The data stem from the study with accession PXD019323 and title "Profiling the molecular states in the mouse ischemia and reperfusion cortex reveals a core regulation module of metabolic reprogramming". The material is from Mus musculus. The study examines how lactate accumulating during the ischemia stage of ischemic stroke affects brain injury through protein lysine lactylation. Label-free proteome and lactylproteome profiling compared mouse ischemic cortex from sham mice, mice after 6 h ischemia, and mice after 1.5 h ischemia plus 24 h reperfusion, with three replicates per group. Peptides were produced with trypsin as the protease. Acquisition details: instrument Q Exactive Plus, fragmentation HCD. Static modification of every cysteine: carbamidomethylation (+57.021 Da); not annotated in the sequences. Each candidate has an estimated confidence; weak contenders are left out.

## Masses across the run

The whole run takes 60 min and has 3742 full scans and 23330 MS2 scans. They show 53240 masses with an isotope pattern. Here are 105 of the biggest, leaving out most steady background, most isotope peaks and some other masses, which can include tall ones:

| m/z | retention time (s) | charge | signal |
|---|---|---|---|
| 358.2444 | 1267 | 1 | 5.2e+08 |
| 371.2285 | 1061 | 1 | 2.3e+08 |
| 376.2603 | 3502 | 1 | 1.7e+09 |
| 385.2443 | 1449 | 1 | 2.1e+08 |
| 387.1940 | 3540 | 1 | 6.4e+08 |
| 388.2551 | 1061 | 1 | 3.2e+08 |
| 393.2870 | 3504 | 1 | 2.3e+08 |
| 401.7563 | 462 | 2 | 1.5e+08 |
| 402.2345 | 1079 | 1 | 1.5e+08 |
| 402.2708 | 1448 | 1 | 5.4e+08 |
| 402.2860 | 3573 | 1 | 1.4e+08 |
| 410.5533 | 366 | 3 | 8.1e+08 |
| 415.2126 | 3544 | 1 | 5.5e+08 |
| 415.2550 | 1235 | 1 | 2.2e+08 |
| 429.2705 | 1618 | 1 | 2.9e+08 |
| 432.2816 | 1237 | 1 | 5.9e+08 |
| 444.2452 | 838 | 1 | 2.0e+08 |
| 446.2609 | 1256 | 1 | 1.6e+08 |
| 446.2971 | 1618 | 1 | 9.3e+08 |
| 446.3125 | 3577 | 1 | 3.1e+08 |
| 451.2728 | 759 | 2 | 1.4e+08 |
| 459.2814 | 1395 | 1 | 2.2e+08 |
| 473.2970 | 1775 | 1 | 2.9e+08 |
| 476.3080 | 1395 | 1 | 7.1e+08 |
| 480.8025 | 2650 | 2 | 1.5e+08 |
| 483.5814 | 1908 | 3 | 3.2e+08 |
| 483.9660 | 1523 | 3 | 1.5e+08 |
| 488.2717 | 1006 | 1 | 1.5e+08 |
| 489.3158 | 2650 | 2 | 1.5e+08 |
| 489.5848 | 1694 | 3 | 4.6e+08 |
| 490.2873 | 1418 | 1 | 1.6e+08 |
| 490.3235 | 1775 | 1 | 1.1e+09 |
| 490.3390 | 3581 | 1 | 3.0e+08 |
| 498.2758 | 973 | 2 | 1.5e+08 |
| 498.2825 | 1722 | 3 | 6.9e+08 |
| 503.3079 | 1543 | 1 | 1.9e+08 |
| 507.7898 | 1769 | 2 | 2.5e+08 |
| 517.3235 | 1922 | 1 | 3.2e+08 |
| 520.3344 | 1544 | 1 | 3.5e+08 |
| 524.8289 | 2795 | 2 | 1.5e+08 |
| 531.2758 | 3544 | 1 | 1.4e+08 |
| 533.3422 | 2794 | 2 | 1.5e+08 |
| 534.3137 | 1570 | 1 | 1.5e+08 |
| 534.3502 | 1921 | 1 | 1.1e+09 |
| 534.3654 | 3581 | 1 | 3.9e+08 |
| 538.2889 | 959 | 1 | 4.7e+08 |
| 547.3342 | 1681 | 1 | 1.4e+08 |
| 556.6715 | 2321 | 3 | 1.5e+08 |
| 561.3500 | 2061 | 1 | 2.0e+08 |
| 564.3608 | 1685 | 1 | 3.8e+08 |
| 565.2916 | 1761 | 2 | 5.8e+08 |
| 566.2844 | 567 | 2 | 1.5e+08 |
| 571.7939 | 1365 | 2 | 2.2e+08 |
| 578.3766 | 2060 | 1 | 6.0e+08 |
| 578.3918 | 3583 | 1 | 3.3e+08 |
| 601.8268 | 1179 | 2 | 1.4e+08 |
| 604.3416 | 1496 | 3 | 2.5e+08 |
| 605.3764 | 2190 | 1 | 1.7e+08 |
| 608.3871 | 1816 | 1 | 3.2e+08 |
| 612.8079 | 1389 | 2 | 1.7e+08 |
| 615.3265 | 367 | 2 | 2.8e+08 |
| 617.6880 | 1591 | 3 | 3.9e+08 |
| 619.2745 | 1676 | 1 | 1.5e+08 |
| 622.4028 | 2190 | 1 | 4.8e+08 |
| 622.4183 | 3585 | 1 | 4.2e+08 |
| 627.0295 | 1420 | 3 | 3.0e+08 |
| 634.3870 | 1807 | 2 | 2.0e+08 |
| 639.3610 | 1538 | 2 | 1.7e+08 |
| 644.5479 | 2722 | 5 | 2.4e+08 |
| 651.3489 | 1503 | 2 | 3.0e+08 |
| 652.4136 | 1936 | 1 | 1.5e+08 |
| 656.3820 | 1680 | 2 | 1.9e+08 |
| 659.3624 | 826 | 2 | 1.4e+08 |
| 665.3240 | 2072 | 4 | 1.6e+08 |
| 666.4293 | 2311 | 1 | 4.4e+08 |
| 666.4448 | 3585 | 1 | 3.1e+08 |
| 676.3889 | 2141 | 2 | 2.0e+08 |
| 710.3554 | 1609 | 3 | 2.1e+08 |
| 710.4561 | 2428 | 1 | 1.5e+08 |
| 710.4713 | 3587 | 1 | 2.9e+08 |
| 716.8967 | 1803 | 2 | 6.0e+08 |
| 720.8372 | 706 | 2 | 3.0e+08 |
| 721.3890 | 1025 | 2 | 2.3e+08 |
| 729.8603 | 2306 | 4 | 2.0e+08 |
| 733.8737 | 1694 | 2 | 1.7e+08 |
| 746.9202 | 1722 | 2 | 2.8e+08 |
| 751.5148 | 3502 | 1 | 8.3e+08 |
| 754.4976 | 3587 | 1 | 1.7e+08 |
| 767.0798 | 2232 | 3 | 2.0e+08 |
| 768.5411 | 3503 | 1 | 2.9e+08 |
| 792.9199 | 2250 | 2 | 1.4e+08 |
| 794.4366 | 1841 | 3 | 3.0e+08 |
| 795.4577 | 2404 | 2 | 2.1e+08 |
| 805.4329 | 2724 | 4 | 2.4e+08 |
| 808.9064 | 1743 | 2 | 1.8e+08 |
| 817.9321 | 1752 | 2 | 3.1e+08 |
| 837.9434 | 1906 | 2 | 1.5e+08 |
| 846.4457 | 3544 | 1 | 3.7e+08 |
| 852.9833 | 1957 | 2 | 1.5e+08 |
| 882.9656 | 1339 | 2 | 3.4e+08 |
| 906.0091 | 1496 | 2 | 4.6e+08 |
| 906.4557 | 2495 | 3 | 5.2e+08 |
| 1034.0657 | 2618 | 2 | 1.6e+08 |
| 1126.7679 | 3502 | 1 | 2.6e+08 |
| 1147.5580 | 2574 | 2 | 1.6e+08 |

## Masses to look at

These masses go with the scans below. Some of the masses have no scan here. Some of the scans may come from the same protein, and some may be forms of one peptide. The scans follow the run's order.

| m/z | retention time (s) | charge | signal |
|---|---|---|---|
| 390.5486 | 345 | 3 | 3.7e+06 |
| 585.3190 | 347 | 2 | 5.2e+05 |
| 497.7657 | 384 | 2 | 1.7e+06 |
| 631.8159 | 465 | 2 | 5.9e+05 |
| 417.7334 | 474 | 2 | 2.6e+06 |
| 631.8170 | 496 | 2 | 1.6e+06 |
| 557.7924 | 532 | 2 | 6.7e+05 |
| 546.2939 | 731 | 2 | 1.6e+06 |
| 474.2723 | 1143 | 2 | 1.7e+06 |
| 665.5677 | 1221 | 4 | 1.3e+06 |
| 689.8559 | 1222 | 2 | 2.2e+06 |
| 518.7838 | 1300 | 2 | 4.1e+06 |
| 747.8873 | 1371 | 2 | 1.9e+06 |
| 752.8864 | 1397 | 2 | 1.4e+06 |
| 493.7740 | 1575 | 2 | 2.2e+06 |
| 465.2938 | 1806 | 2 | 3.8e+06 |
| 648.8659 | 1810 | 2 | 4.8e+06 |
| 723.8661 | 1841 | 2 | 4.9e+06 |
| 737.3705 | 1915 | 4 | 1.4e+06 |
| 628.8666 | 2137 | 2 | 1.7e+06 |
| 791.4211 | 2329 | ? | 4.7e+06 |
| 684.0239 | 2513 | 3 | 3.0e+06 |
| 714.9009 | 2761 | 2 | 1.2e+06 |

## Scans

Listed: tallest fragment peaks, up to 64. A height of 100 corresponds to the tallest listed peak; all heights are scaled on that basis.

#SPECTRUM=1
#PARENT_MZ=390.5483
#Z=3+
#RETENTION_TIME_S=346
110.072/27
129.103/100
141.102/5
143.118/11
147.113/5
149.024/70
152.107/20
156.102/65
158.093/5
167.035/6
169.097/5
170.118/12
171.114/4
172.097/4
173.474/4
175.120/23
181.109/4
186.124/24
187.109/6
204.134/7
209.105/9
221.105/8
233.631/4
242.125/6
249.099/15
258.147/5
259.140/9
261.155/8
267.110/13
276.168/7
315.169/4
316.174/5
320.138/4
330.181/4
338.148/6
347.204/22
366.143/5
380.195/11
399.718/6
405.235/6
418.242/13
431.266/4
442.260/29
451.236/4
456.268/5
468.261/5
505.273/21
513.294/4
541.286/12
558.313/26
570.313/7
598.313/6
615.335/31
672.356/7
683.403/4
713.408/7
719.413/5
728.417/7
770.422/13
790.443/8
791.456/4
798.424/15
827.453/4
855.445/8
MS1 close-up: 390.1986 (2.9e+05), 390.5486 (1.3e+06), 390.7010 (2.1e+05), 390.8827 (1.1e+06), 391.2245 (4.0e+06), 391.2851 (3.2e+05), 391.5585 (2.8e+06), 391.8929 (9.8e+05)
Match: LEHAK[hydroxyisobutyryl]SAATR
Probability correct: 0.90
Competing matches: n/a
From: Dolichyl-diphosphooligosaccharide--protein glycosyltransferase subunit 2 (Rpn2, Q9DBG6)
Interpreted peaks:
m/z 110.072: immonium H
m/z 158.093: y1-NH3+
m/z 175.120: y1+
m/z 259.140: y2-NH3+
m/z 276.168: y2+
m/z 330.181: y3-NH3+
m/z 347.204: y3+
m/z 380.195: b3+
m/z 418.242: y4+
m/z 451.236: b4+
m/z 505.273: y5+
m/z 719.413: y6+
m/z 790.443: y7+

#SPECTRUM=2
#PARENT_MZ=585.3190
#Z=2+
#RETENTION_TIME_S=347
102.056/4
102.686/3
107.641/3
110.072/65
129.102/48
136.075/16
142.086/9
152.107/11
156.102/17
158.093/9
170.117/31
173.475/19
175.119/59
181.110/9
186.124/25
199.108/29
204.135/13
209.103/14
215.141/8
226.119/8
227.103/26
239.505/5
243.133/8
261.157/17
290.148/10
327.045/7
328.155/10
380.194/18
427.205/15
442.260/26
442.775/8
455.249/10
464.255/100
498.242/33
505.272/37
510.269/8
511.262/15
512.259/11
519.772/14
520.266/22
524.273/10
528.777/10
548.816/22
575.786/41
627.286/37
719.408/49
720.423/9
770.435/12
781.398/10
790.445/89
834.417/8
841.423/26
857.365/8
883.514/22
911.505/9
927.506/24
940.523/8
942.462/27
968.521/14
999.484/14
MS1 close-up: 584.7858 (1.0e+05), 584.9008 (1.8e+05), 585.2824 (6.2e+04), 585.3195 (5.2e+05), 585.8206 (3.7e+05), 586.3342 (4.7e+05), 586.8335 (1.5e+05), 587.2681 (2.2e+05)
Same neutral mass as scan 1, at another charge and at about the same time. The peaks in common include scan 1's b3+, y1+, y5+, y6+ and y7+.
Match: LEHAK[hydroxyisobutyryl]SAATR
Probability correct: 0.90
Competing matches: n/a
From: Dolichyl-diphosphooligosaccharide--protein glycosyltransferase subunit 2 (Rpn2, Q9DBG6)
Interpreted peaks:
m/z 102.056: immonium E
m/z 110.072: immonium H
m/z 158.093: y1-NH3+
m/z 175.119: y1+
m/z 181.110: int HA-CO
m/z 209.103: int HA
m/z 215.141: a2+
m/z 243.133: b2+
m/z 380.194: b3+
m/z 455.249: y8-H2O++
m/z 464.255: y8++
m/z 505.272: y5+
m/z 510.269: int HAK[hydroxyisobutyryl]S
m/z 519.772: y9-H2O++
m/z 520.266: y9-NH3++
m/z 528.777: y9++
m/z 719.408: y6+
m/z 790.445: y7+
m/z 927.506: y8+

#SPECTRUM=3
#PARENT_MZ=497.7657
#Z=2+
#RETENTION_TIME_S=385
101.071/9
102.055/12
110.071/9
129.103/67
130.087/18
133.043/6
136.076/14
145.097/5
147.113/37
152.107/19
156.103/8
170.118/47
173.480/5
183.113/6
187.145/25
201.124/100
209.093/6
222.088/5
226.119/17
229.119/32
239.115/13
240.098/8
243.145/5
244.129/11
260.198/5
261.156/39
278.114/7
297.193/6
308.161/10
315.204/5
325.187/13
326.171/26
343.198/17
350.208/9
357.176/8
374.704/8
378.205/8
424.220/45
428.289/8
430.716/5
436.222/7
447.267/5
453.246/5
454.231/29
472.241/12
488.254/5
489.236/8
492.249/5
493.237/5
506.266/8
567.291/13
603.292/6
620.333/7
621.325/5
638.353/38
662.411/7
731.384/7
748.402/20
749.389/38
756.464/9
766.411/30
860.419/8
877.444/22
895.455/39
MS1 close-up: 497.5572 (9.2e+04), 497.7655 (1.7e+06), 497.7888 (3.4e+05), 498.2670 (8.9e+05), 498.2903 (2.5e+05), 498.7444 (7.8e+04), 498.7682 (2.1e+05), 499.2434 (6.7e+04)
Match: VEQK[hydroxyisobutyryl]YNK
Probability correct: 0.90
Competing matches: n/a
From: Protein SET (Set, Q9EQU5)
Interpreted peaks:
m/z 101.071: immonium Q
m/z 102.055: immonium E
m/z 129.103: y1-H2O+
m/z 130.087: y1-NH3+
m/z 136.076: immonium Y
m/z 147.113: y1+
m/z 201.124: a2+
m/z 229.119: b2+
m/z 243.145: y2-H2O+
m/z 244.129: y2-NH3+
m/z 261.156: y2+
m/z 278.114: int YN
m/z 315.204: int QK[hydroxyisobutyryl]-CO
m/z 343.198: int QK[hydroxyisobutyryl]
m/z 350.208: int K[hydroxyisobutyryl]Y-CO
m/z 357.176: b3+
m/z 378.205: int K[hydroxyisobutyryl]Y
m/z 424.220: y3+
m/z 454.231: int EQK[hydroxyisobutyryl]-H2O
m/z 472.241: int EQK[hydroxyisobutyryl]
m/z 492.249: int K[hydroxyisobutyryl]YN
m/z 621.325: y4-NH3+
m/z 638.353: y4+
m/z 749.389: y5-NH3+
m/z 766.411: y5+
m/z 877.444: y6-H2O+
m/z 895.455: y6+

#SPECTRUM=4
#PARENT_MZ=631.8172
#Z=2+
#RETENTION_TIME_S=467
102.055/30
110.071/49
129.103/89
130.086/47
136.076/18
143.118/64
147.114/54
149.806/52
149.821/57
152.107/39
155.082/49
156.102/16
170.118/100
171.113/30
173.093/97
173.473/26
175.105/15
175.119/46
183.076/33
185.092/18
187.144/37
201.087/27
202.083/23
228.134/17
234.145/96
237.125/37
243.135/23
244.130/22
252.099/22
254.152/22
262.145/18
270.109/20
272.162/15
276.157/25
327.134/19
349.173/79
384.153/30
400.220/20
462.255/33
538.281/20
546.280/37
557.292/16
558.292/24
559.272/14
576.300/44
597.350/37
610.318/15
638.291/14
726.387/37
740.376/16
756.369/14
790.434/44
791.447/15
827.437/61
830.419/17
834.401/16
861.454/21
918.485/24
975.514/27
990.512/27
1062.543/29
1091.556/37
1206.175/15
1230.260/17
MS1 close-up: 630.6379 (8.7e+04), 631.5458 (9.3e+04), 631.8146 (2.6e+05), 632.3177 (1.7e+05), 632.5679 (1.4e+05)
Match: EASGGAK[hydroxyisobutyryl]NLDSK
Probability correct: 0.90
Competing matches: n/a
From: Regulator of G-protein signaling 7-binding protein (Rgs7bp, Q8BQP9)
Interpreted peaks:
m/z 102.055: a1+
m/z 129.103: y1-H2O+
m/z 130.086: y1-NH3+
m/z 147.114: y1+
m/z 173.093: a2+
m/z 183.076: b2-H2O+
m/z 201.087: b2+
m/z 202.083: int SGG
m/z 234.145: y2+
m/z 270.109: b3-H2O+
m/z 327.134: b4-H2O+
m/z 349.173: y3+
m/z 384.153: b5-H2O+
m/z 400.220: int AK[hydroxyisobutyryl]N
m/z 462.255: y4+
m/z 557.292: int K[hydroxyisobutyryl]NLD
m/z 558.292: y5-H2O+
m/z 559.272: y5-NH3+
m/z 576.300: y5+
m/z 790.434: y6+
m/z 918.485: y8+
m/z 975.514: y9+
m/z 1062.543: y10+

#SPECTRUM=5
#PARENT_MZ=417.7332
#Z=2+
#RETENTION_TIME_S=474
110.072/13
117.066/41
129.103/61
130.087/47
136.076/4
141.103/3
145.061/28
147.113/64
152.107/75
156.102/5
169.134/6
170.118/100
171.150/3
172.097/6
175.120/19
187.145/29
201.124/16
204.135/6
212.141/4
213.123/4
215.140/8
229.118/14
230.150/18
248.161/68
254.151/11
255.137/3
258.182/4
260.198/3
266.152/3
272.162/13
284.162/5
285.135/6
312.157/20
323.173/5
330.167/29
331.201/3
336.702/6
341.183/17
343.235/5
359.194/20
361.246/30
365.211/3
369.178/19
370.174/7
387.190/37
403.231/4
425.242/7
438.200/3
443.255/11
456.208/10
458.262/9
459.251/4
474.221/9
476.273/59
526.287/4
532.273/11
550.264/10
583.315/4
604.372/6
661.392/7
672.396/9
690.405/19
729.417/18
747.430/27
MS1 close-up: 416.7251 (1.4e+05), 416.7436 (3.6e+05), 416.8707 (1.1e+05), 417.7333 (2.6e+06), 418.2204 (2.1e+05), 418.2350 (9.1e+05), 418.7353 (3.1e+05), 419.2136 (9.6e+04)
Match: SGK[hydroxyisobutyryl]DLTK
Probability correct: 0.90
Competing matches: n/a
From: Protein SET (Set, Q9EQU5)
Interpreted peaks:
m/z 117.066: a2+
m/z 129.103: y1-H2O+
m/z 130.087: y1-NH3+
m/z 145.061: b2+
m/z 147.113: y1+
m/z 187.145: int LT-CO
m/z 201.124: int DL-CO
m/z 215.140: int LT
m/z 229.118: int DL
m/z 230.150: y2-H2O+
m/z 248.161: y2+
m/z 272.162: int GK[hydroxyisobutyryl]
m/z 330.167: int K[hydroxyisobutyryl]D
m/z 331.201: a3+
m/z 336.702: y5-H2O++
m/z 341.183: b3-H2O+
m/z 343.235: y3-H2O+
m/z 359.194: b3+
m/z 361.246: y3+
m/z 365.211: y6-H2O++
m/z 387.190: int GK[hydroxyisobutyryl]D
m/z 443.255: int K[hydroxyisobutyryl]DL
m/z 456.208: b4-H2O+
m/z 458.262: y4-H2O+
m/z 459.251: y4-NH3+
m/z 474.221: b4+
m/z 476.273: y4+
m/z 672.396: y5-H2O+
m/z 690.405: y5+
m/z 729.417: y6-H2O+
m/z 747.430: y6+

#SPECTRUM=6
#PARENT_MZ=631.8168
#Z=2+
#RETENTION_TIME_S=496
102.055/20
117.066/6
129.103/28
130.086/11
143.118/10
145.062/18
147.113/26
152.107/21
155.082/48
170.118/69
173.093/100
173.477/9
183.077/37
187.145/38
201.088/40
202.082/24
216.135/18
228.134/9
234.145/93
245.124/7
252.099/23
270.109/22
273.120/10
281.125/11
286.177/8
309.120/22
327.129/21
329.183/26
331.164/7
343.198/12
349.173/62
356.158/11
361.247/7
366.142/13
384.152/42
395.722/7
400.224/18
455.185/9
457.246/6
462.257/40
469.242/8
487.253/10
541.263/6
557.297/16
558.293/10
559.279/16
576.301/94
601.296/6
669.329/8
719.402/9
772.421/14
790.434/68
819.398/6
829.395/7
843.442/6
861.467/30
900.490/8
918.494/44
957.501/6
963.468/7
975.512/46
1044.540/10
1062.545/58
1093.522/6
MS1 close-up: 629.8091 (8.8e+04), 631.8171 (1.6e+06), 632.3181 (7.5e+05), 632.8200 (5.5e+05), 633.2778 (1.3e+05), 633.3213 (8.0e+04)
The same precursor as scan 4 and at about the same time. Recurring here: that scan's y2+, y3+, y4+, y5+, y6+, y8+, y9+ and y10+.
Match: EASGGAK[hydroxyisobutyryl]NLDSK
Probability correct: 0.90
Competing matches: n/a
From: Regulator of G-protein signaling 7-binding protein (Rgs7bp, Q8BQP9)
Interpreted peaks:
m/z 102.055: a1+
m/z 117.066: int SG-CO
m/z 129.103: y1-H2O+
m/z 130.086: y1-NH3+
m/z 145.062: int SG
m/z 147.113: y1+
m/z 173.093: a2+
m/z 183.077: b2-H2O+
m/z 201.088: b2+
m/z 202.082: int SGG
m/z 216.135: y2-H2O+
m/z 228.134: int NL
m/z 234.145: y2+
m/z 270.109: b3-H2O+
m/z 273.120: int ASGG
m/z 286.177: int AK[hydroxyisobutyryl]
m/z 327.129: b4-H2O+
m/z 329.183: int K[hydroxyisobutyryl]N
m/z 331.164: y3-H2O+
m/z 343.198: int GAK[hydroxyisobutyryl]
m/z 349.173: y3+
m/z 384.152: b5-H2O+
m/z 395.722: y6++
m/z 462.257: y4+
m/z 557.297: int K[hydroxyisobutyryl]NLD
m/z 558.293: y5-H2O+
m/z 559.279: y5-NH3+
m/z 576.301: y5+
m/z 669.329: b7-H2O+
m/z 772.421: y6-H2O+
m/z 790.434: y6+
m/z 861.467: y7+
m/z 900.490: y8-H2O+
m/z 918.494: y8+
m/z 957.501: y9-H2O+
m/z 975.512: y9+
m/z 1044.540: y10-H2O+
m/z 1062.545: y10+

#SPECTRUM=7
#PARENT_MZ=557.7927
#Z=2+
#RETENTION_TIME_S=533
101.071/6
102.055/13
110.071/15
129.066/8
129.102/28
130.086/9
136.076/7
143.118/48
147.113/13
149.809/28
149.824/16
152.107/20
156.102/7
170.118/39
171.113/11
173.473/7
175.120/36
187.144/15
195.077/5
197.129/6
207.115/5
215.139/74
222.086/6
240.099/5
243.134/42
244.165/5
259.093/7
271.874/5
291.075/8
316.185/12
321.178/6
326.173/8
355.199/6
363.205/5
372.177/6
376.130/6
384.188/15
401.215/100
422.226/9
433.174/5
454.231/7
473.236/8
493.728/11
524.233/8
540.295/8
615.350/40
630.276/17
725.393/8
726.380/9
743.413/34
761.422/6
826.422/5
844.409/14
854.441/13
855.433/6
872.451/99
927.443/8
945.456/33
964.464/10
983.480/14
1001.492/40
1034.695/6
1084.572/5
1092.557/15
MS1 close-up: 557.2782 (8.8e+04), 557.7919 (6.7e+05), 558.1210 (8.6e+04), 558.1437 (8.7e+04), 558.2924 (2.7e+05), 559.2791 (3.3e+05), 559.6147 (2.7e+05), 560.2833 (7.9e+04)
Match: LEEQK[hydroxyisobutyryl]PER
Probability correct: 0.90
Competing matches: n/a
From: Translationally-controlled tumor protein (Tpt1, P63028)
Interpreted peaks:
m/z 101.071: immonium Q
m/z 102.055: immonium E
m/z 175.120: y1+
m/z 215.139: a2+
m/z 243.134: b2+
m/z 259.093: int EE
m/z 363.205: y5-H2O++
m/z 372.177: b3+
m/z 384.188: y3-NH3+
m/z 401.215: y3+
m/z 615.350: y4+
m/z 725.393: y5-H2O+
m/z 726.380: y5-NH3+
m/z 743.413: y5+
m/z 854.441: y6-H2O+
m/z 855.433: y6-NH3+
m/z 872.451: y6+
m/z 983.480: y7-H2O+
m/z 1001.492: y7+

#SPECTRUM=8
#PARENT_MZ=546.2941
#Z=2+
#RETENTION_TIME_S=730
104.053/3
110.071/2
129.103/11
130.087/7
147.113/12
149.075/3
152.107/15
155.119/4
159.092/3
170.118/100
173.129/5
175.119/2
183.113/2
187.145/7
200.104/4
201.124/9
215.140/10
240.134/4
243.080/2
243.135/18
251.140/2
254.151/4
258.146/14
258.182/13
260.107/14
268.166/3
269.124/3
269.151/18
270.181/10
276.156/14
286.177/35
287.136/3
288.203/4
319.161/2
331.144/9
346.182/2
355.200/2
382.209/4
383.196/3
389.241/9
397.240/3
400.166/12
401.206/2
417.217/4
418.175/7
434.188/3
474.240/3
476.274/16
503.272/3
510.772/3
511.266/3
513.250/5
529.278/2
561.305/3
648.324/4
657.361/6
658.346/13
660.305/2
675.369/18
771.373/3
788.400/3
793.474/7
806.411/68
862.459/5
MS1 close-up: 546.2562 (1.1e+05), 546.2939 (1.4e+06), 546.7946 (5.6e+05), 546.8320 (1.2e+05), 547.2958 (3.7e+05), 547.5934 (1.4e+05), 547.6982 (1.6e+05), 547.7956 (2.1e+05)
Match: AK[hydroxyisobutyryl]MQASIEK
Probability correct: 0.90
Competing matches: n/a
From: Nucleophosmin (Npm1, Q61937)
Interpreted peaks:
m/z 104.053: immonium M
m/z 129.103: y1-H2O+
m/z 130.087: y1-NH3+
m/z 147.113: y1+
m/z 173.129: int SI-CO
m/z 183.113: int SI-H2O
m/z 200.104: int QA
m/z 201.124: int SI
m/z 215.140: int IE-CO
m/z 243.135: int IE
m/z 258.146: y2-H2O+
m/z 258.182: a2+
m/z 260.107: int MQ
m/z 268.166: b2-H2O+
m/z 269.124: int QAS-H2O
m/z 269.151: b2-NH3+
m/z 276.156: y2+
m/z 286.177: b2+
m/z 287.136: int QAS
m/z 331.144: int MQA
m/z 346.182: int K[hydroxyisobutyryl]M
m/z 389.241: y3+
m/z 401.206: int ASIE
m/z 417.217: b3+
m/z 418.175: int MQAS
m/z 474.240: int K[hydroxyisobutyryl]MQ
m/z 476.274: y4+
m/z 510.772: y8++
m/z 657.361: y6-H2O+
m/z 658.346: y6-NH3+
m/z 675.369: y6+
m/z 788.400: y7-H2O+
m/z 806.411: y7+

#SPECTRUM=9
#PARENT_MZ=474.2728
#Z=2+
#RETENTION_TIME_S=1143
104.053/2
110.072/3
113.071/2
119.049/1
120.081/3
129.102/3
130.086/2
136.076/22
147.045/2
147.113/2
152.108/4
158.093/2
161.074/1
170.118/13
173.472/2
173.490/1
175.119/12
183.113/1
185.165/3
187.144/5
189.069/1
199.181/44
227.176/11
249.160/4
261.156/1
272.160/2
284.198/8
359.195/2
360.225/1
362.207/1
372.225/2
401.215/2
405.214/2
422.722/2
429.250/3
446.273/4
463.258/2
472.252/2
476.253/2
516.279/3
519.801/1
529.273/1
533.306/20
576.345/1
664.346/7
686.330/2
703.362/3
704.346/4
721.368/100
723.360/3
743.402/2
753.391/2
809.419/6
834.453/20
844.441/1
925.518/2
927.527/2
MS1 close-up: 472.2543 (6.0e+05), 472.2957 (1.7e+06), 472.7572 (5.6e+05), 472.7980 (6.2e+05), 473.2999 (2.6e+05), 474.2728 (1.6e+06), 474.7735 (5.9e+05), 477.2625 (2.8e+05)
Match: LLGMSGK[hydroxyisobutyryl]R
Probability correct: 0.90
Competing matches: n/a
From: Nucleophosmin (Npm1, Q61937)
Interpreted peaks:
m/z 104.053: immonium M
m/z 158.093: y1-NH3+
m/z 161.074: int GM-CO
m/z 175.119: y1+
m/z 189.069: int GM
m/z 199.181: a2+
m/z 227.176: b2+
m/z 272.160: int GK[hydroxyisobutyryl]
m/z 284.198: b3+
m/z 359.195: int SGK[hydroxyisobutyryl]
m/z 372.225: y2-NH3+
m/z 429.250: y3-NH3+
m/z 446.273: y3+
m/z 516.279: y4-NH3+
m/z 533.306: y4+
m/z 664.346: y5+
m/z 703.362: y6-H2O+
m/z 704.346: y6-NH3+
m/z 721.368: y6+
m/z 834.453: y7+

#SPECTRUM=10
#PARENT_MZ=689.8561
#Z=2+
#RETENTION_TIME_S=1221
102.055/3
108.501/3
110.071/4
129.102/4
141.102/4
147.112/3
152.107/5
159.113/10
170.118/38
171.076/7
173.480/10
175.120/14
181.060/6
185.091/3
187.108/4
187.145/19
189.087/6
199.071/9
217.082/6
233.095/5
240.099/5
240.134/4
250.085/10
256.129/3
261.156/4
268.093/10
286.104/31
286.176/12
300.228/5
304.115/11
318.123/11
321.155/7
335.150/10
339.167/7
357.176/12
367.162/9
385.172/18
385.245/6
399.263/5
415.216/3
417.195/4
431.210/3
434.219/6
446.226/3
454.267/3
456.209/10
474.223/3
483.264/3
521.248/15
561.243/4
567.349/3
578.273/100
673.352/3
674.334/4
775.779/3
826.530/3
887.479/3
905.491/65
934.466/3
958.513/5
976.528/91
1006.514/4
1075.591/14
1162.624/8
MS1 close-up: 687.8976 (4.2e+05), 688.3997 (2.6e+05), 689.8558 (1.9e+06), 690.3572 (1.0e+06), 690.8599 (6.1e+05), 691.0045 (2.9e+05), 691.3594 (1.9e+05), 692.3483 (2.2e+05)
Match: ESSVAK[hydroxyisobutyryl]LGSVCR
Probability correct: 0.90
Competing matches: n/a
From: MOB-like protein phocein (Mob4, Q6PEB6)
Interpreted peaks:
m/z 102.055: a1+
m/z 159.113: int SV-CO
m/z 175.120: y1+
m/z 187.108: int SV
m/z 189.087: a2+
m/z 199.071: b2-H2O+
m/z 217.082: b2+
m/z 286.104: b3-H2O+
m/z 286.176: int AK[hydroxyisobutyryl]
m/z 304.115: b3+
m/z 318.123: y2-NH3+
m/z 335.150: y2+
m/z 385.172: b4-H2O+
m/z 385.245: int VAK[hydroxyisobutyryl]
m/z 399.263: int AK[hydroxyisobutyryl]L
m/z 417.195: y3-NH3+
m/z 434.219: y3+
m/z 446.226: a5+
m/z 456.209: b5-H2O+
m/z 474.223: b5+
m/z 521.248: y4+
m/z 561.243: y5-NH3+
m/z 578.273: y5+
m/z 673.352: y6-H2O+
m/z 674.334: y6-NH3+
m/z 887.479: y7-H2O+
m/z 905.491: y7+
m/z 958.513: y8-H2O+
m/z 976.528: y8+
m/z 1075.591: y9+
m/z 1162.624: y10+

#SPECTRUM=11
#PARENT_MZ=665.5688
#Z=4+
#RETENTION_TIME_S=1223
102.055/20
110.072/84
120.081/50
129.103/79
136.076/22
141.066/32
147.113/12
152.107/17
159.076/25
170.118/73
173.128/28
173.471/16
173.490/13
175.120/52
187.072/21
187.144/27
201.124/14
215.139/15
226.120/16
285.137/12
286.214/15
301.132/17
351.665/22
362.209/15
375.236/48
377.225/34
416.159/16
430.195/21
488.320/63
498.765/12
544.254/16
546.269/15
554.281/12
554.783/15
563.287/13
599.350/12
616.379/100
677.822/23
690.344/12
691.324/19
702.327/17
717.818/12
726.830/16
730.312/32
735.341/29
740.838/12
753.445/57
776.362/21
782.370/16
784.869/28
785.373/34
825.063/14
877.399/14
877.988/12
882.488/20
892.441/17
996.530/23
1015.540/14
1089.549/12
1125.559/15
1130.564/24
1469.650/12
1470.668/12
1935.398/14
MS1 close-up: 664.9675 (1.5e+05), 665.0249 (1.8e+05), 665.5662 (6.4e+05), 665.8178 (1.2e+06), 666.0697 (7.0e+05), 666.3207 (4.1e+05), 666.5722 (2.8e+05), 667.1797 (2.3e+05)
Match: ADKDYHFK[hydroxyisobutyryl]VDNDENEHQLSLR
Probability correct: 0.85
Competing matches: something unlisted (0.15)
From: Nucleophosmin (Npm1, Q61937)
Interpreted peaks:
m/z 102.055: immonium E
m/z 110.072: immonium H
m/z 120.081: immonium F
m/z 136.076: immonium Y
m/z 159.076: a2+
m/z 173.128: int LS-CO
m/z 175.120: y1+
m/z 187.072: b2+
m/z 201.124: int LS
m/z 285.137: int HF
m/z 301.132: int YH
m/z 362.209: int FK[hydroxyisobutyryl]
m/z 375.236: y3+
m/z 377.225: y6++
m/z 416.159: int DYH
m/z 430.195: b4+
m/z 488.320: y4+
m/z 498.765: y8++
m/z 544.254: int KDYH
m/z 546.269: b8++
m/z 554.281: y9-H2O++
m/z 554.783: y9-NH3++
m/z 563.287: y9++
m/z 599.350: y5-NH3+
m/z 616.379: y5+
m/z 677.822: y11++
m/z 702.327: a6+
m/z 726.830: y12-NH3++
m/z 730.312: b6+
m/z 735.341: y12++
m/z 753.445: y6+
m/z 776.362: y13-NH3++
m/z 782.370: y18+++
m/z 784.869: y13++
m/z 785.373: y13++ isotope
m/z 825.063: y19+++
m/z 877.399: b7+
m/z 882.488: y7+
m/z 996.530: y8+
m/z 1125.559: y9+
m/z 1469.650: y12+

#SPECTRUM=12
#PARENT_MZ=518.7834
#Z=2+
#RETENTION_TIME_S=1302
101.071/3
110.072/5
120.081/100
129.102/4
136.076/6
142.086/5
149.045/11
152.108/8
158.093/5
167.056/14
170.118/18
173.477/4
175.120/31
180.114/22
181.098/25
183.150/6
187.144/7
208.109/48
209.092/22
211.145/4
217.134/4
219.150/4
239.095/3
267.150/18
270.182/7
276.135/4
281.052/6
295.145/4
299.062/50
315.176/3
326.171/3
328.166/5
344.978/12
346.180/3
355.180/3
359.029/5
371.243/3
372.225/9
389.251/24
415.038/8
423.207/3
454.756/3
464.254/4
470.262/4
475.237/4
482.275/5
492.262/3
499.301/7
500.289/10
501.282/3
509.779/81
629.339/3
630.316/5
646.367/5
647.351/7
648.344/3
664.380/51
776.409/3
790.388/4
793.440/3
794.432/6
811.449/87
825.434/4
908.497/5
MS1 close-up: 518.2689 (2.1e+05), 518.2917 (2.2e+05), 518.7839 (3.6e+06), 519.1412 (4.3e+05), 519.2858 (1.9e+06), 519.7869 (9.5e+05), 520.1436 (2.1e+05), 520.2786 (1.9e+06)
Match: QPFFQK[hydroxyisobutyryl]R
Probability correct: 0.90
Competing matches: n/a
From: Protein SET (Set, Q9EQU5)
Interpreted peaks:
m/z 101.071: a1+
m/z 120.081: immonium F
m/z 158.093: y1-NH3+
m/z 175.120: y1+
m/z 208.109: b2-H2O+
m/z 209.092: b2-NH3+
m/z 267.150: int FF-CO
m/z 276.135: int FQ
m/z 295.145: int FF
m/z 355.180: b3-H2O+
m/z 371.243: y2-H2O+
m/z 372.225: y2-NH3+
m/z 389.251: y2+
m/z 423.207: int FFQ
m/z 454.756: y6++
m/z 499.301: y3-H2O+
m/z 500.289: y3-NH3+
m/z 509.779: precursor-H2O++
m/z 646.367: y4-H2O+
m/z 647.351: y4-NH3+
m/z 664.380: y4+
m/z 794.432: y5-NH3+
m/z 811.449: y5+
m/z 908.497: y6+

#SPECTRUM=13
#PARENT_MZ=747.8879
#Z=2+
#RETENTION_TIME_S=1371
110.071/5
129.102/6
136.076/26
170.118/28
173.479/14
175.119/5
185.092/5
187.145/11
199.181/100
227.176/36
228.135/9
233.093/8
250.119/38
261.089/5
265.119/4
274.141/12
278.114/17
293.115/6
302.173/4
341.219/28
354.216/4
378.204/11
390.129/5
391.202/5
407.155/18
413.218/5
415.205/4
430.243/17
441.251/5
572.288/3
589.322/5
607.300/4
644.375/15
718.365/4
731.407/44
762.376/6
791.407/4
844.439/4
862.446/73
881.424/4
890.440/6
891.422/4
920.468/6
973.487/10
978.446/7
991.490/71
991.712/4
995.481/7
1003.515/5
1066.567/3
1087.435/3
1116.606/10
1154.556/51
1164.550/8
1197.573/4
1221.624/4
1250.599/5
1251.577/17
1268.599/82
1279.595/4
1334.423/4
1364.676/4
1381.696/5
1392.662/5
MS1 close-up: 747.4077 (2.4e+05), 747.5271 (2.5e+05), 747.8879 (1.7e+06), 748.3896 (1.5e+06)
Match: LINYEMSK[hydroxyisobutyryl]RPSA
Probability correct: 0.90
Competing matches: n/a
From: Mitochondrial pyruvate carrier 1 (Mpc1, P63030)
Interpreted peaks:
m/z 136.076: immonium Y
m/z 185.092: int PS
m/z 199.181: a2+
m/z 227.176: b2+
m/z 228.135: int IN
m/z 250.119: int NY-CO
m/z 261.089: int EM
m/z 265.119: int YE-CO
m/z 274.141: y3+
m/z 278.114: int NY
m/z 293.115: int YE
m/z 302.173: int SK[hydroxyisobutyryl]
m/z 341.219: b3+
m/z 407.155: int NYE
m/z 413.218: y4-NH3+
m/z 430.243: y4+
m/z 644.375: y5+
m/z 731.407: y6+
m/z 844.439: y7-H2O+
m/z 862.446: y7+
m/z 973.487: y8-H2O+
m/z 991.490: y8+
m/z 1154.556: y9+
m/z 1221.624: b9+
m/z 1251.577: y10-NH3+
m/z 1268.599: y10+

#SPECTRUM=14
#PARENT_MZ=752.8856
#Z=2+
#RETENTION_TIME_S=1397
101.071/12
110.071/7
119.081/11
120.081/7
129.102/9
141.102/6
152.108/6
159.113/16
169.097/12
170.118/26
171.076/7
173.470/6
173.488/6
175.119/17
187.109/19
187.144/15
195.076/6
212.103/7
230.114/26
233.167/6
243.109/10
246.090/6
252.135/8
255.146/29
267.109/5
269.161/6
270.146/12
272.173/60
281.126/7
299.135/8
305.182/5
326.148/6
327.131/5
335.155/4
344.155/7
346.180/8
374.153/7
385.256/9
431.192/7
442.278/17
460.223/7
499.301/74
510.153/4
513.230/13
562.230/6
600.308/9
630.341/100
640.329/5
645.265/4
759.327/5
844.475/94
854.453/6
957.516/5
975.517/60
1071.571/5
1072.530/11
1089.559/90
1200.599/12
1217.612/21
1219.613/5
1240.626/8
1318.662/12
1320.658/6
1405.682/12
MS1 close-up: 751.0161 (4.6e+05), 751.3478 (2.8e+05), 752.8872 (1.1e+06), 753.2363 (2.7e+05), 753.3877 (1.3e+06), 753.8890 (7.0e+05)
Match: VSTQNMK[hydroxyisobutyryl]MGGLPR
Probability correct: 0.90
Competing matches: n/a
From: Abl interactor 2 (Abi2, P62484)
Interpreted peaks:
m/z 101.071: immonium Q
m/z 159.113: a2+
m/z 169.097: b2-H2O+
m/z 175.119: y1+
m/z 187.109: b2+
m/z 212.103: int TQ-H2O
m/z 230.114: int TQ
m/z 243.109: int QN
m/z 246.090: int NM
m/z 255.146: y2-NH3+
m/z 270.146: b3-H2O+
m/z 272.173: y2+
m/z 326.148: int TQN-H2O
m/z 344.155: int TQN
m/z 346.180: int MK[hydroxyisobutyryl]
m/z 374.153: int QNM
m/z 385.256: y3+
m/z 431.192: int STQN
m/z 442.278: y4+
m/z 460.223: int NMK[hydroxyisobutyryl]
m/z 499.301: y5+
m/z 513.230: b5-NH3+
m/z 630.341: y6+
m/z 844.475: y7+
m/z 975.517: y8+
m/z 1072.530: y9-NH3+
m/z 1089.559: y9+
m/z 1200.599: y10-NH3+
m/z 1217.612: y10+
m/z 1318.662: y11+
m/z 1405.682: y12+

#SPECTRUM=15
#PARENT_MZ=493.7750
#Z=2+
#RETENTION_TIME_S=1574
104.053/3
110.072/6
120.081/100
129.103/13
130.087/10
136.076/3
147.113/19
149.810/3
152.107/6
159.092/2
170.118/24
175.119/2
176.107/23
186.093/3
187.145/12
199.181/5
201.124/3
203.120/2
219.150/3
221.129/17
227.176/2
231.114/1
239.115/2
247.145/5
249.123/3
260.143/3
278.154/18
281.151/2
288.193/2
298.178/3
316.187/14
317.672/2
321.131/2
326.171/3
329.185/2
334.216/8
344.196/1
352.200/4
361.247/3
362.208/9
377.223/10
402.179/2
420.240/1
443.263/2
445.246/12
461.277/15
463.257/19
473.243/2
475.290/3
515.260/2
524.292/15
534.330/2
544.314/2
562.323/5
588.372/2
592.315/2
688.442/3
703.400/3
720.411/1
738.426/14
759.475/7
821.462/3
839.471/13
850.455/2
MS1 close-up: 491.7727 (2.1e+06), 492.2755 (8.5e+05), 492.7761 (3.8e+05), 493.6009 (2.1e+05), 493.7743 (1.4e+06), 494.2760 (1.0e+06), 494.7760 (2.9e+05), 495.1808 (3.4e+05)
Match: FTK[hydroxyisobutyryl]FVMK
Probability correct: 0.90
Competing matches: n/a
From: MOB-like protein phocein (Mob4, Q6PEB6)
Interpreted peaks:
m/z 104.053: immonium M
m/z 120.081: immonium F
m/z 129.103: y1-H2O+
m/z 130.087: y1-NH3+
m/z 147.113: y1+
m/z 219.150: int FV-CO
m/z 221.129: a2+
m/z 231.114: b2-H2O+
m/z 247.145: int FV
m/z 249.123: b2+
m/z 260.143: y2-H2O+
m/z 278.154: y2+
m/z 288.193: int TK[hydroxyisobutyryl]-CO
m/z 298.178: int TK[hydroxyisobutyryl]-H2O
m/z 316.187: int TK[hydroxyisobutyryl]
m/z 334.216: int K[hydroxyisobutyryl]F-CO
m/z 362.208: int K[hydroxyisobutyryl]F
m/z 377.223: y3+
m/z 420.240: y6++
m/z 445.246: b3-H2O+
m/z 461.277: int K[hydroxyisobutyryl]FV
m/z 463.257: b3+
m/z 524.292: y4+
m/z 562.323: int TK[hydroxyisobutyryl]FV
m/z 592.315: b4-H2O+
m/z 738.426: y5+
m/z 821.462: y6-H2O+
m/z 839.471: y6+

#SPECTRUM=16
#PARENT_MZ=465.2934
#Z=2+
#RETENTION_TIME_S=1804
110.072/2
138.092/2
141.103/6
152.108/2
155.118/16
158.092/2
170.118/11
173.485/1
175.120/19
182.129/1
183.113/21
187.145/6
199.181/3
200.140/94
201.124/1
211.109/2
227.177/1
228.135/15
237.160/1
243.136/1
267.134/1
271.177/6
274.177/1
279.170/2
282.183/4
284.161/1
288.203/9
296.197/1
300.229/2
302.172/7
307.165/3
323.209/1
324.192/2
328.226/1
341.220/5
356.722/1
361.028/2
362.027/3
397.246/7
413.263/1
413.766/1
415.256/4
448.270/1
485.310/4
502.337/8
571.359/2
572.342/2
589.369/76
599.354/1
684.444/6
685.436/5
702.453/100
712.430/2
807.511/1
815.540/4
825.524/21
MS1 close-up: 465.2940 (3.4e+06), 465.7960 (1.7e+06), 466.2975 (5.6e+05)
Match: NLLSK[hydroxyisobutyryl]LR
Probability correct: 0.90
Competing matches: n/a
From: Regulator of G-protein signaling 7-binding protein (Rgs7bp, Q8BQP9)
Interpreted peaks:
m/z 158.092: y1-NH3+
m/z 175.120: y1+
m/z 183.113: int LS-H2O
m/z 199.181: int LL-CO
m/z 200.140: a2+
m/z 201.124: int LS
m/z 211.109: b2-NH3+
m/z 227.177: int LL
m/z 228.135: b2+
m/z 271.177: y2-NH3+
m/z 274.177: int SK[hydroxyisobutyryl]-CO
m/z 284.161: int SK[hydroxyisobutyryl]-H2O
m/z 288.203: y2+
m/z 300.229: int K[hydroxyisobutyryl]L-CO
m/z 302.172: int SK[hydroxyisobutyryl]
m/z 323.209: b3-H2O+
m/z 324.192: b3-NH3+
m/z 328.226: int K[hydroxyisobutyryl]L
m/z 341.220: b3+
m/z 397.246: int LSK[hydroxyisobutyryl]-H2O
m/z 415.256: int LSK[hydroxyisobutyryl]
m/z 485.310: y3-NH3+
m/z 502.337: y3+
m/z 571.359: y4-H2O+
m/z 572.342: y4-NH3+
m/z 589.369: y4+
m/z 684.444: y5-H2O+
m/z 702.453: y5+
m/z 815.540: y6+

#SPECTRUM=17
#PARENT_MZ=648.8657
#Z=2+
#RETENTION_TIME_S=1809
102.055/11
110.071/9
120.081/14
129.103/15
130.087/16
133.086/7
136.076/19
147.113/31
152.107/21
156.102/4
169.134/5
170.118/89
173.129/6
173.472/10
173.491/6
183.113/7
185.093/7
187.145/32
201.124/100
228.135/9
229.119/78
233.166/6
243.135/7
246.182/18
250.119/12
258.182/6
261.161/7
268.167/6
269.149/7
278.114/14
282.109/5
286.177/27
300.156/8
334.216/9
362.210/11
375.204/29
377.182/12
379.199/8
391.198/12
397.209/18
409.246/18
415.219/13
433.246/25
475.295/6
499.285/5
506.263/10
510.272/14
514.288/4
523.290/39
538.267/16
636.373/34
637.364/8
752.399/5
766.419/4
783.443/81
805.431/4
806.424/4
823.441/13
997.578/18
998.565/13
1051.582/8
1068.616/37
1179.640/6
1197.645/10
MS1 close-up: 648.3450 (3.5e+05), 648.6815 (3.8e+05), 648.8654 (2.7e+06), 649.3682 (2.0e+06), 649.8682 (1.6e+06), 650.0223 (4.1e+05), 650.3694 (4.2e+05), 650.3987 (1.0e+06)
Match: VEAK[hydroxyisobutyryl]FINYVK
Probability correct: 0.90
Competing matches: n/a
From: Nucleophosmin (Npm1, Q61937)
Interpreted peaks:
m/z 102.055: immonium E
m/z 120.081: immonium F
m/z 129.103: y1-H2O+
m/z 130.087: y1-NH3+
m/z 136.076: immonium Y
m/z 147.113: y1+
m/z 201.124: a2+
m/z 228.135: int IN
m/z 229.119: b2+
m/z 233.166: int FI-CO
m/z 246.182: y2+
m/z 250.119: int NY-CO
m/z 258.182: int AK[hydroxyisobutyryl]-CO
m/z 261.161: int FI
m/z 278.114: int NY
m/z 286.177: int AK[hydroxyisobutyryl]
m/z 300.156: b3+
m/z 334.216: int K[hydroxyisobutyryl]F-CO
m/z 362.210: int K[hydroxyisobutyryl]F
m/z 375.204: int FIN
m/z 377.182: int NYV
m/z 391.198: int INY
m/z 397.209: int EAK[hydroxyisobutyryl]-H2O
m/z 409.246: y3+
m/z 415.219: int EAK[hydroxyisobutyryl]
m/z 433.246: int AK[hydroxyisobutyryl]F
m/z 475.295: int K[hydroxyisobutyryl]FI
m/z 506.263: y4-NH3+
m/z 514.288: b4+
m/z 523.290: y4+
m/z 538.267: int FINY
m/z 636.373: y5+
m/z 766.419: y6-NH3+
m/z 783.443: y6+
m/z 997.578: y7+
m/z 1051.582: y8-NH3+
m/z 1068.616: y8+
m/z 1179.640: y9-H2O+
m/z 1197.645: y9+

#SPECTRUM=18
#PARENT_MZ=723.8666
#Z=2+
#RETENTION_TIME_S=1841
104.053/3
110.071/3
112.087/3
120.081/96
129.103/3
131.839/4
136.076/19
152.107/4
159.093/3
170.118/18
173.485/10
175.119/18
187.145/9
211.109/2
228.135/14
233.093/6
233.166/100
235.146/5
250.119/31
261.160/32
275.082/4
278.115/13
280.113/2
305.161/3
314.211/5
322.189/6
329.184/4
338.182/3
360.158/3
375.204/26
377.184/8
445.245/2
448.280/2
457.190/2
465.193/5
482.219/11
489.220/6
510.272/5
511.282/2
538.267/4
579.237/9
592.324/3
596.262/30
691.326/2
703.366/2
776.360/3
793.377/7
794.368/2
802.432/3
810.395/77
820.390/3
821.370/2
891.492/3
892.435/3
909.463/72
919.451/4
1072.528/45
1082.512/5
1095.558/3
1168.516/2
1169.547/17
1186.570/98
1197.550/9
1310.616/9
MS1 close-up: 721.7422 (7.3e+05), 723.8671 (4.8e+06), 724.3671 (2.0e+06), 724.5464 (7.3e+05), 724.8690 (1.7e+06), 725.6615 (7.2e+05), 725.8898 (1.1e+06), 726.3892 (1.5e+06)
Match: FINYVK[hydroxyisobutyryl]NCFR
Probability correct: 0.90
Competing matches: n/a
From: Nucleophosmin (Npm1, Q61937)
Interpreted peaks:
m/z 112.087: immonium R-NH3
m/z 120.081: immonium F
m/z 136.076: immonium Y
m/z 175.119: y1+
m/z 228.135: int IN
m/z 233.166: a2+
m/z 250.119: int NY-CO
m/z 261.160: b2+
m/z 275.082: int NC
m/z 278.115: int NY
m/z 305.161: y2-NH3+
m/z 314.211: int VK[hydroxyisobutyryl]
m/z 322.189: y2+
m/z 329.184: int K[hydroxyisobutyryl]N
m/z 375.204: b3+
m/z 377.184: int NYV
m/z 465.193: y3-NH3+
m/z 482.219: y3+
m/z 510.272: a4+
m/z 538.267: b4+
m/z 579.237: y4-NH3+
m/z 596.262: y4+
m/z 810.395: y5+
m/z 892.435: y6-NH3+
m/z 909.463: y6+
m/z 1072.528: y7+
m/z 1169.547: y8-NH3+
m/z 1186.570: y8+

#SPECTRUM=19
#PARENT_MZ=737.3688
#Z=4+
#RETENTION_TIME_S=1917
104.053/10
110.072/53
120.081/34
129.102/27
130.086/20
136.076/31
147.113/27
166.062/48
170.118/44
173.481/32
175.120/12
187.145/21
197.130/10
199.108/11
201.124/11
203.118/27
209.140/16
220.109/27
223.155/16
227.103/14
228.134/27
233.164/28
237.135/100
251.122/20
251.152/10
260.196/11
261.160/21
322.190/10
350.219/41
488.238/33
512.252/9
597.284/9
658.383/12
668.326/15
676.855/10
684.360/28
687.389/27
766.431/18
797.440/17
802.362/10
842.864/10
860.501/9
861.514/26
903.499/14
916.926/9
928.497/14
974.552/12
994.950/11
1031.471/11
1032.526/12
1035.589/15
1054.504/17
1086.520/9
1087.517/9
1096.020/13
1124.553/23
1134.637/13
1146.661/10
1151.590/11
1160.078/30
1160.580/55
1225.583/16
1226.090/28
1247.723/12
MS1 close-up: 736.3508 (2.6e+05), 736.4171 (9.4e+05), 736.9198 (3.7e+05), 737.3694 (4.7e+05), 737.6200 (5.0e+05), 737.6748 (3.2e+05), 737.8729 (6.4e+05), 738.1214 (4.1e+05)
Match: VHLFMAGGYDDRIPENVEHYK[hydroxyisobutyryl]ELK
Probability correct: 0.85
Competing matches: something unlisted (0.15)
From: Alpha-1,3/1,6-mannosyltransferase ALG2 (Alg2, Q9DBE8)
Interpreted peaks:
m/z 104.053: immonium M
m/z 110.072: immonium H
m/z 120.081: immonium F
m/z 129.102: y1-H2O+
m/z 130.086: y1-NH3+
m/z 136.076: immonium Y
m/z 147.113: y1+
m/z 209.140: a2+
m/z 237.135: b2+
m/z 260.196: y2+
m/z 350.219: b3+
m/z 766.431: y5+
m/z 903.499: y6+
m/z 928.497: y14++
m/z 1032.526: y7+
m/z 1087.517: y17-NH3++
m/z 1096.020: y17++
m/z 1124.553: y18++
m/z 1160.078: y19++
m/z 1160.580: y19++ isotope
m/z 1225.583: y20++
m/z 1226.090: y20++ isotope

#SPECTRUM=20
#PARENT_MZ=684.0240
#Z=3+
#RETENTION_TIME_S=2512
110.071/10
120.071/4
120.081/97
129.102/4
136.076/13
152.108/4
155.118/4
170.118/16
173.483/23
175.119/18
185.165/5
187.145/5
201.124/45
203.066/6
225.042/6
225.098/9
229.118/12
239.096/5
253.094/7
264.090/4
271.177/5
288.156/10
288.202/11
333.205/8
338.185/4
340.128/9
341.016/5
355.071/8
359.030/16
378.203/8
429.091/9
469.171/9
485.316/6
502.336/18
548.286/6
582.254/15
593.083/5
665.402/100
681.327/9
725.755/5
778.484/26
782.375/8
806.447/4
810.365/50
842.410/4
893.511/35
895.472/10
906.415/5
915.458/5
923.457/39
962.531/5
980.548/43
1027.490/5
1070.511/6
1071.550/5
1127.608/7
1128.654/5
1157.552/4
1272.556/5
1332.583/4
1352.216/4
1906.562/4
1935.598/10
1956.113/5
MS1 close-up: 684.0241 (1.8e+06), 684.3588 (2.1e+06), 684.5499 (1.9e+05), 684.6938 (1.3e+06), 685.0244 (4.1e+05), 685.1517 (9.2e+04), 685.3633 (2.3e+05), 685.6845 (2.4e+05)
Match: DLISHDELFSDIYK[hydroxyisobutyryl]IR
Probability correct: 0.90
Competing matches: n/a
From: Translationally-controlled tumor protein (Tpt1, P63028)
Interpreted peaks:
m/z 110.071: immonium H
m/z 120.081: immonium F
m/z 136.076: immonium Y
m/z 175.119: y1+
m/z 201.124: a2+
m/z 203.066: int SD
m/z 225.098: int SH
m/z 229.118: b2+
m/z 253.094: int HD
m/z 271.177: y2-NH3+
m/z 288.202: y2+
m/z 333.205: y4++
m/z 338.185: int ISH
m/z 340.128: int SHD
m/z 378.203: int YK[hydroxyisobutyryl]
m/z 469.171: int SHDE
m/z 485.316: y3-NH3+
m/z 502.336: y3+
m/z 548.286: b5-H2O+
m/z 665.402: y4+
m/z 681.327: b6+
m/z 778.484: y5+
m/z 782.375: a7+
m/z 810.365: b7+
m/z 893.511: y6+
m/z 923.457: b8+
m/z 962.531: y7-H2O+
m/z 980.548: y7+
m/z 1070.511: b9+
m/z 1127.608: y8+
m/z 1157.552: b10+
m/z 1272.556: b11+

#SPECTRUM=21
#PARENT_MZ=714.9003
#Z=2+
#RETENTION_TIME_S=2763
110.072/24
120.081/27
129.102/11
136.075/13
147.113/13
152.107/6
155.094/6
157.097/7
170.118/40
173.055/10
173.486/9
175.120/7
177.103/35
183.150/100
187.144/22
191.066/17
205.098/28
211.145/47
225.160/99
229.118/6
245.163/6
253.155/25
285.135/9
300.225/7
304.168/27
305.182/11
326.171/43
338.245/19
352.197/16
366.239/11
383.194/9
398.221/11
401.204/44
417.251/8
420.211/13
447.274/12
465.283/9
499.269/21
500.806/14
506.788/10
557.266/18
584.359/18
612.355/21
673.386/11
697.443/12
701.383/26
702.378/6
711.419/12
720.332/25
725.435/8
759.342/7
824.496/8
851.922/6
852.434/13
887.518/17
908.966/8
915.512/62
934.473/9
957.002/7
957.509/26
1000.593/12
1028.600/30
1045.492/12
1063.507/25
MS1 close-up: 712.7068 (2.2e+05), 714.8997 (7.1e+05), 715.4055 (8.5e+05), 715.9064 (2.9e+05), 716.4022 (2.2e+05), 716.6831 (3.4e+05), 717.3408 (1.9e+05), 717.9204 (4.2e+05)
Match: GFVLFHK[hydroxyisobutyryl]IPLDG
Probability correct: 0.90
Competing matches: n/a
From: Isoform GP95-TRKB of BDNF/NT-3 growth factors receptor (Ntrk2, P15209-2)
Interpreted peaks:
m/z 110.072: immonium H
m/z 120.081: immonium F
m/z 173.055: y2-H2O+
m/z 177.103: a2+
m/z 191.066: y2+
m/z 205.098: b2+
m/z 304.168: b3+
m/z 326.171: int PLD
m/z 383.194: y4-H2O+
m/z 398.221: int LFH
m/z 401.204: y4+
m/z 417.251: b4+
m/z 465.283: int HK[hydroxyisobutyryl]I
m/z 499.269: int FHK[hydroxyisobutyryl]
m/z 612.355: int LFHK[hydroxyisobutyryl]
m/z 673.386: a6+
m/z 701.383: b6+
m/z 887.518: a7+
m/z 915.512: b7+
m/z 1028.600: b8+

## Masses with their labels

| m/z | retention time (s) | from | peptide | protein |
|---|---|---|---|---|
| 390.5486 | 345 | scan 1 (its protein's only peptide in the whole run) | LEHAK[hydroxyisobutyryl]SAATR | Rpn2 (rests on one peptide) |
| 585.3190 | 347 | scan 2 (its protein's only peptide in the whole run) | LEHAK[hydroxyisobutyryl]SAATR | Rpn2 (rests on one peptide) |
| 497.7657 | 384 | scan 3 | VEQK[hydroxyisobutyryl]YNK | Set |
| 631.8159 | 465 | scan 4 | EASGGAK[hydroxyisobutyryl]NLDSK | Rgs7bp |
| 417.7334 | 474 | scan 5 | SGK[hydroxyisobutyryl]DLTK | Set |
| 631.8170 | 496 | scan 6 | EASGGAK[hydroxyisobutyryl]NLDSK | Rgs7bp |
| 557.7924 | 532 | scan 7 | LEEQK[hydroxyisobutyryl]PER | Tpt1 |
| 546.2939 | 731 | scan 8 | AK[hydroxyisobutyryl]MQASIEK | Npm1 |
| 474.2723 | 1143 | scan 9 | LLGMSGK[hydroxyisobutyryl]R | Npm1 |
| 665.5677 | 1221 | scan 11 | ADKDYHFK[hydroxyisobutyryl]VDNDENEHQLSLR | Npm1 |
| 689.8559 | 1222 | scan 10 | ESSVAK[hydroxyisobutyryl]LGSVCR | Mob4 |
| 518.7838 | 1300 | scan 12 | QPFFQK[hydroxyisobutyryl]R | Set |
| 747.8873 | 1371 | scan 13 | LINYEMSK[hydroxyisobutyryl]RPSA | Mpc1 |
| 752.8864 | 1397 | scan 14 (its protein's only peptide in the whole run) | VSTQNMK[hydroxyisobutyryl]MGGLPR | Abi2 (rests on one peptide) |
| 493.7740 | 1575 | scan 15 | FTK[hydroxyisobutyryl]FVMK | Mob4 |
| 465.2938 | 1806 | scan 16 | NLLSK[hydroxyisobutyryl]LR | Rgs7bp |
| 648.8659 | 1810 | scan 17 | VEAK[hydroxyisobutyryl]FINYVK | Npm1 |
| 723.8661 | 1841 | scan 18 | FINYVK[hydroxyisobutyryl]NCFR | Npm1 |
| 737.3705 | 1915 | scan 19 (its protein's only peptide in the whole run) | VHLFMAGGYDDRIPENVEHYK[hydroxyisobutyryl]ELK | Alg2 (rests on one peptide) |
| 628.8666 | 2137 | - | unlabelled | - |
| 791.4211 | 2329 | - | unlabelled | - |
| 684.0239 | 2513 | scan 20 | DLISHDELFSDIYK[hydroxyisobutyryl]IR | Tpt1 |
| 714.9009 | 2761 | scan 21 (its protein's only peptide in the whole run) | GFVLFHK[hydroxyisobutyryl]IPLDG | Ntrk2 (rests on one peptide) |

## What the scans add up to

- Scans 3, 5 and 12: 3 peptides of Protein SET (Set, Q9EQU5). These scans cover residues 68-74, 77-83 and 174-180 of its 289 residues.
- Scans 4, 6 and 16: 2 peptides of Regulator of G-protein signaling 7-binding protein (Rgs7bp, Q8BQP9). These scans cover residues 157-168 and 211-217 of its 257 residues.
- Scans 7 and 20: 2 peptides of Translationally-controlled tumor protein (Tpt1, P63028). These scans cover residues 6-21 and 103-110 of its 172 residues.
- Scans 8, 9, 11, 17 and 18: 5 peptides of Nucleophosmin (Npm1, Q61937). These scans cover residues 25-45, 135-142, 247-255 and 262-275 of its 292 residues.
- Scans 10 and 15: 2 peptides of MOB-like protein phocein (Mob4, Q6PEB6). These scans cover residues 150-161 and 191-197 of its 225 residues.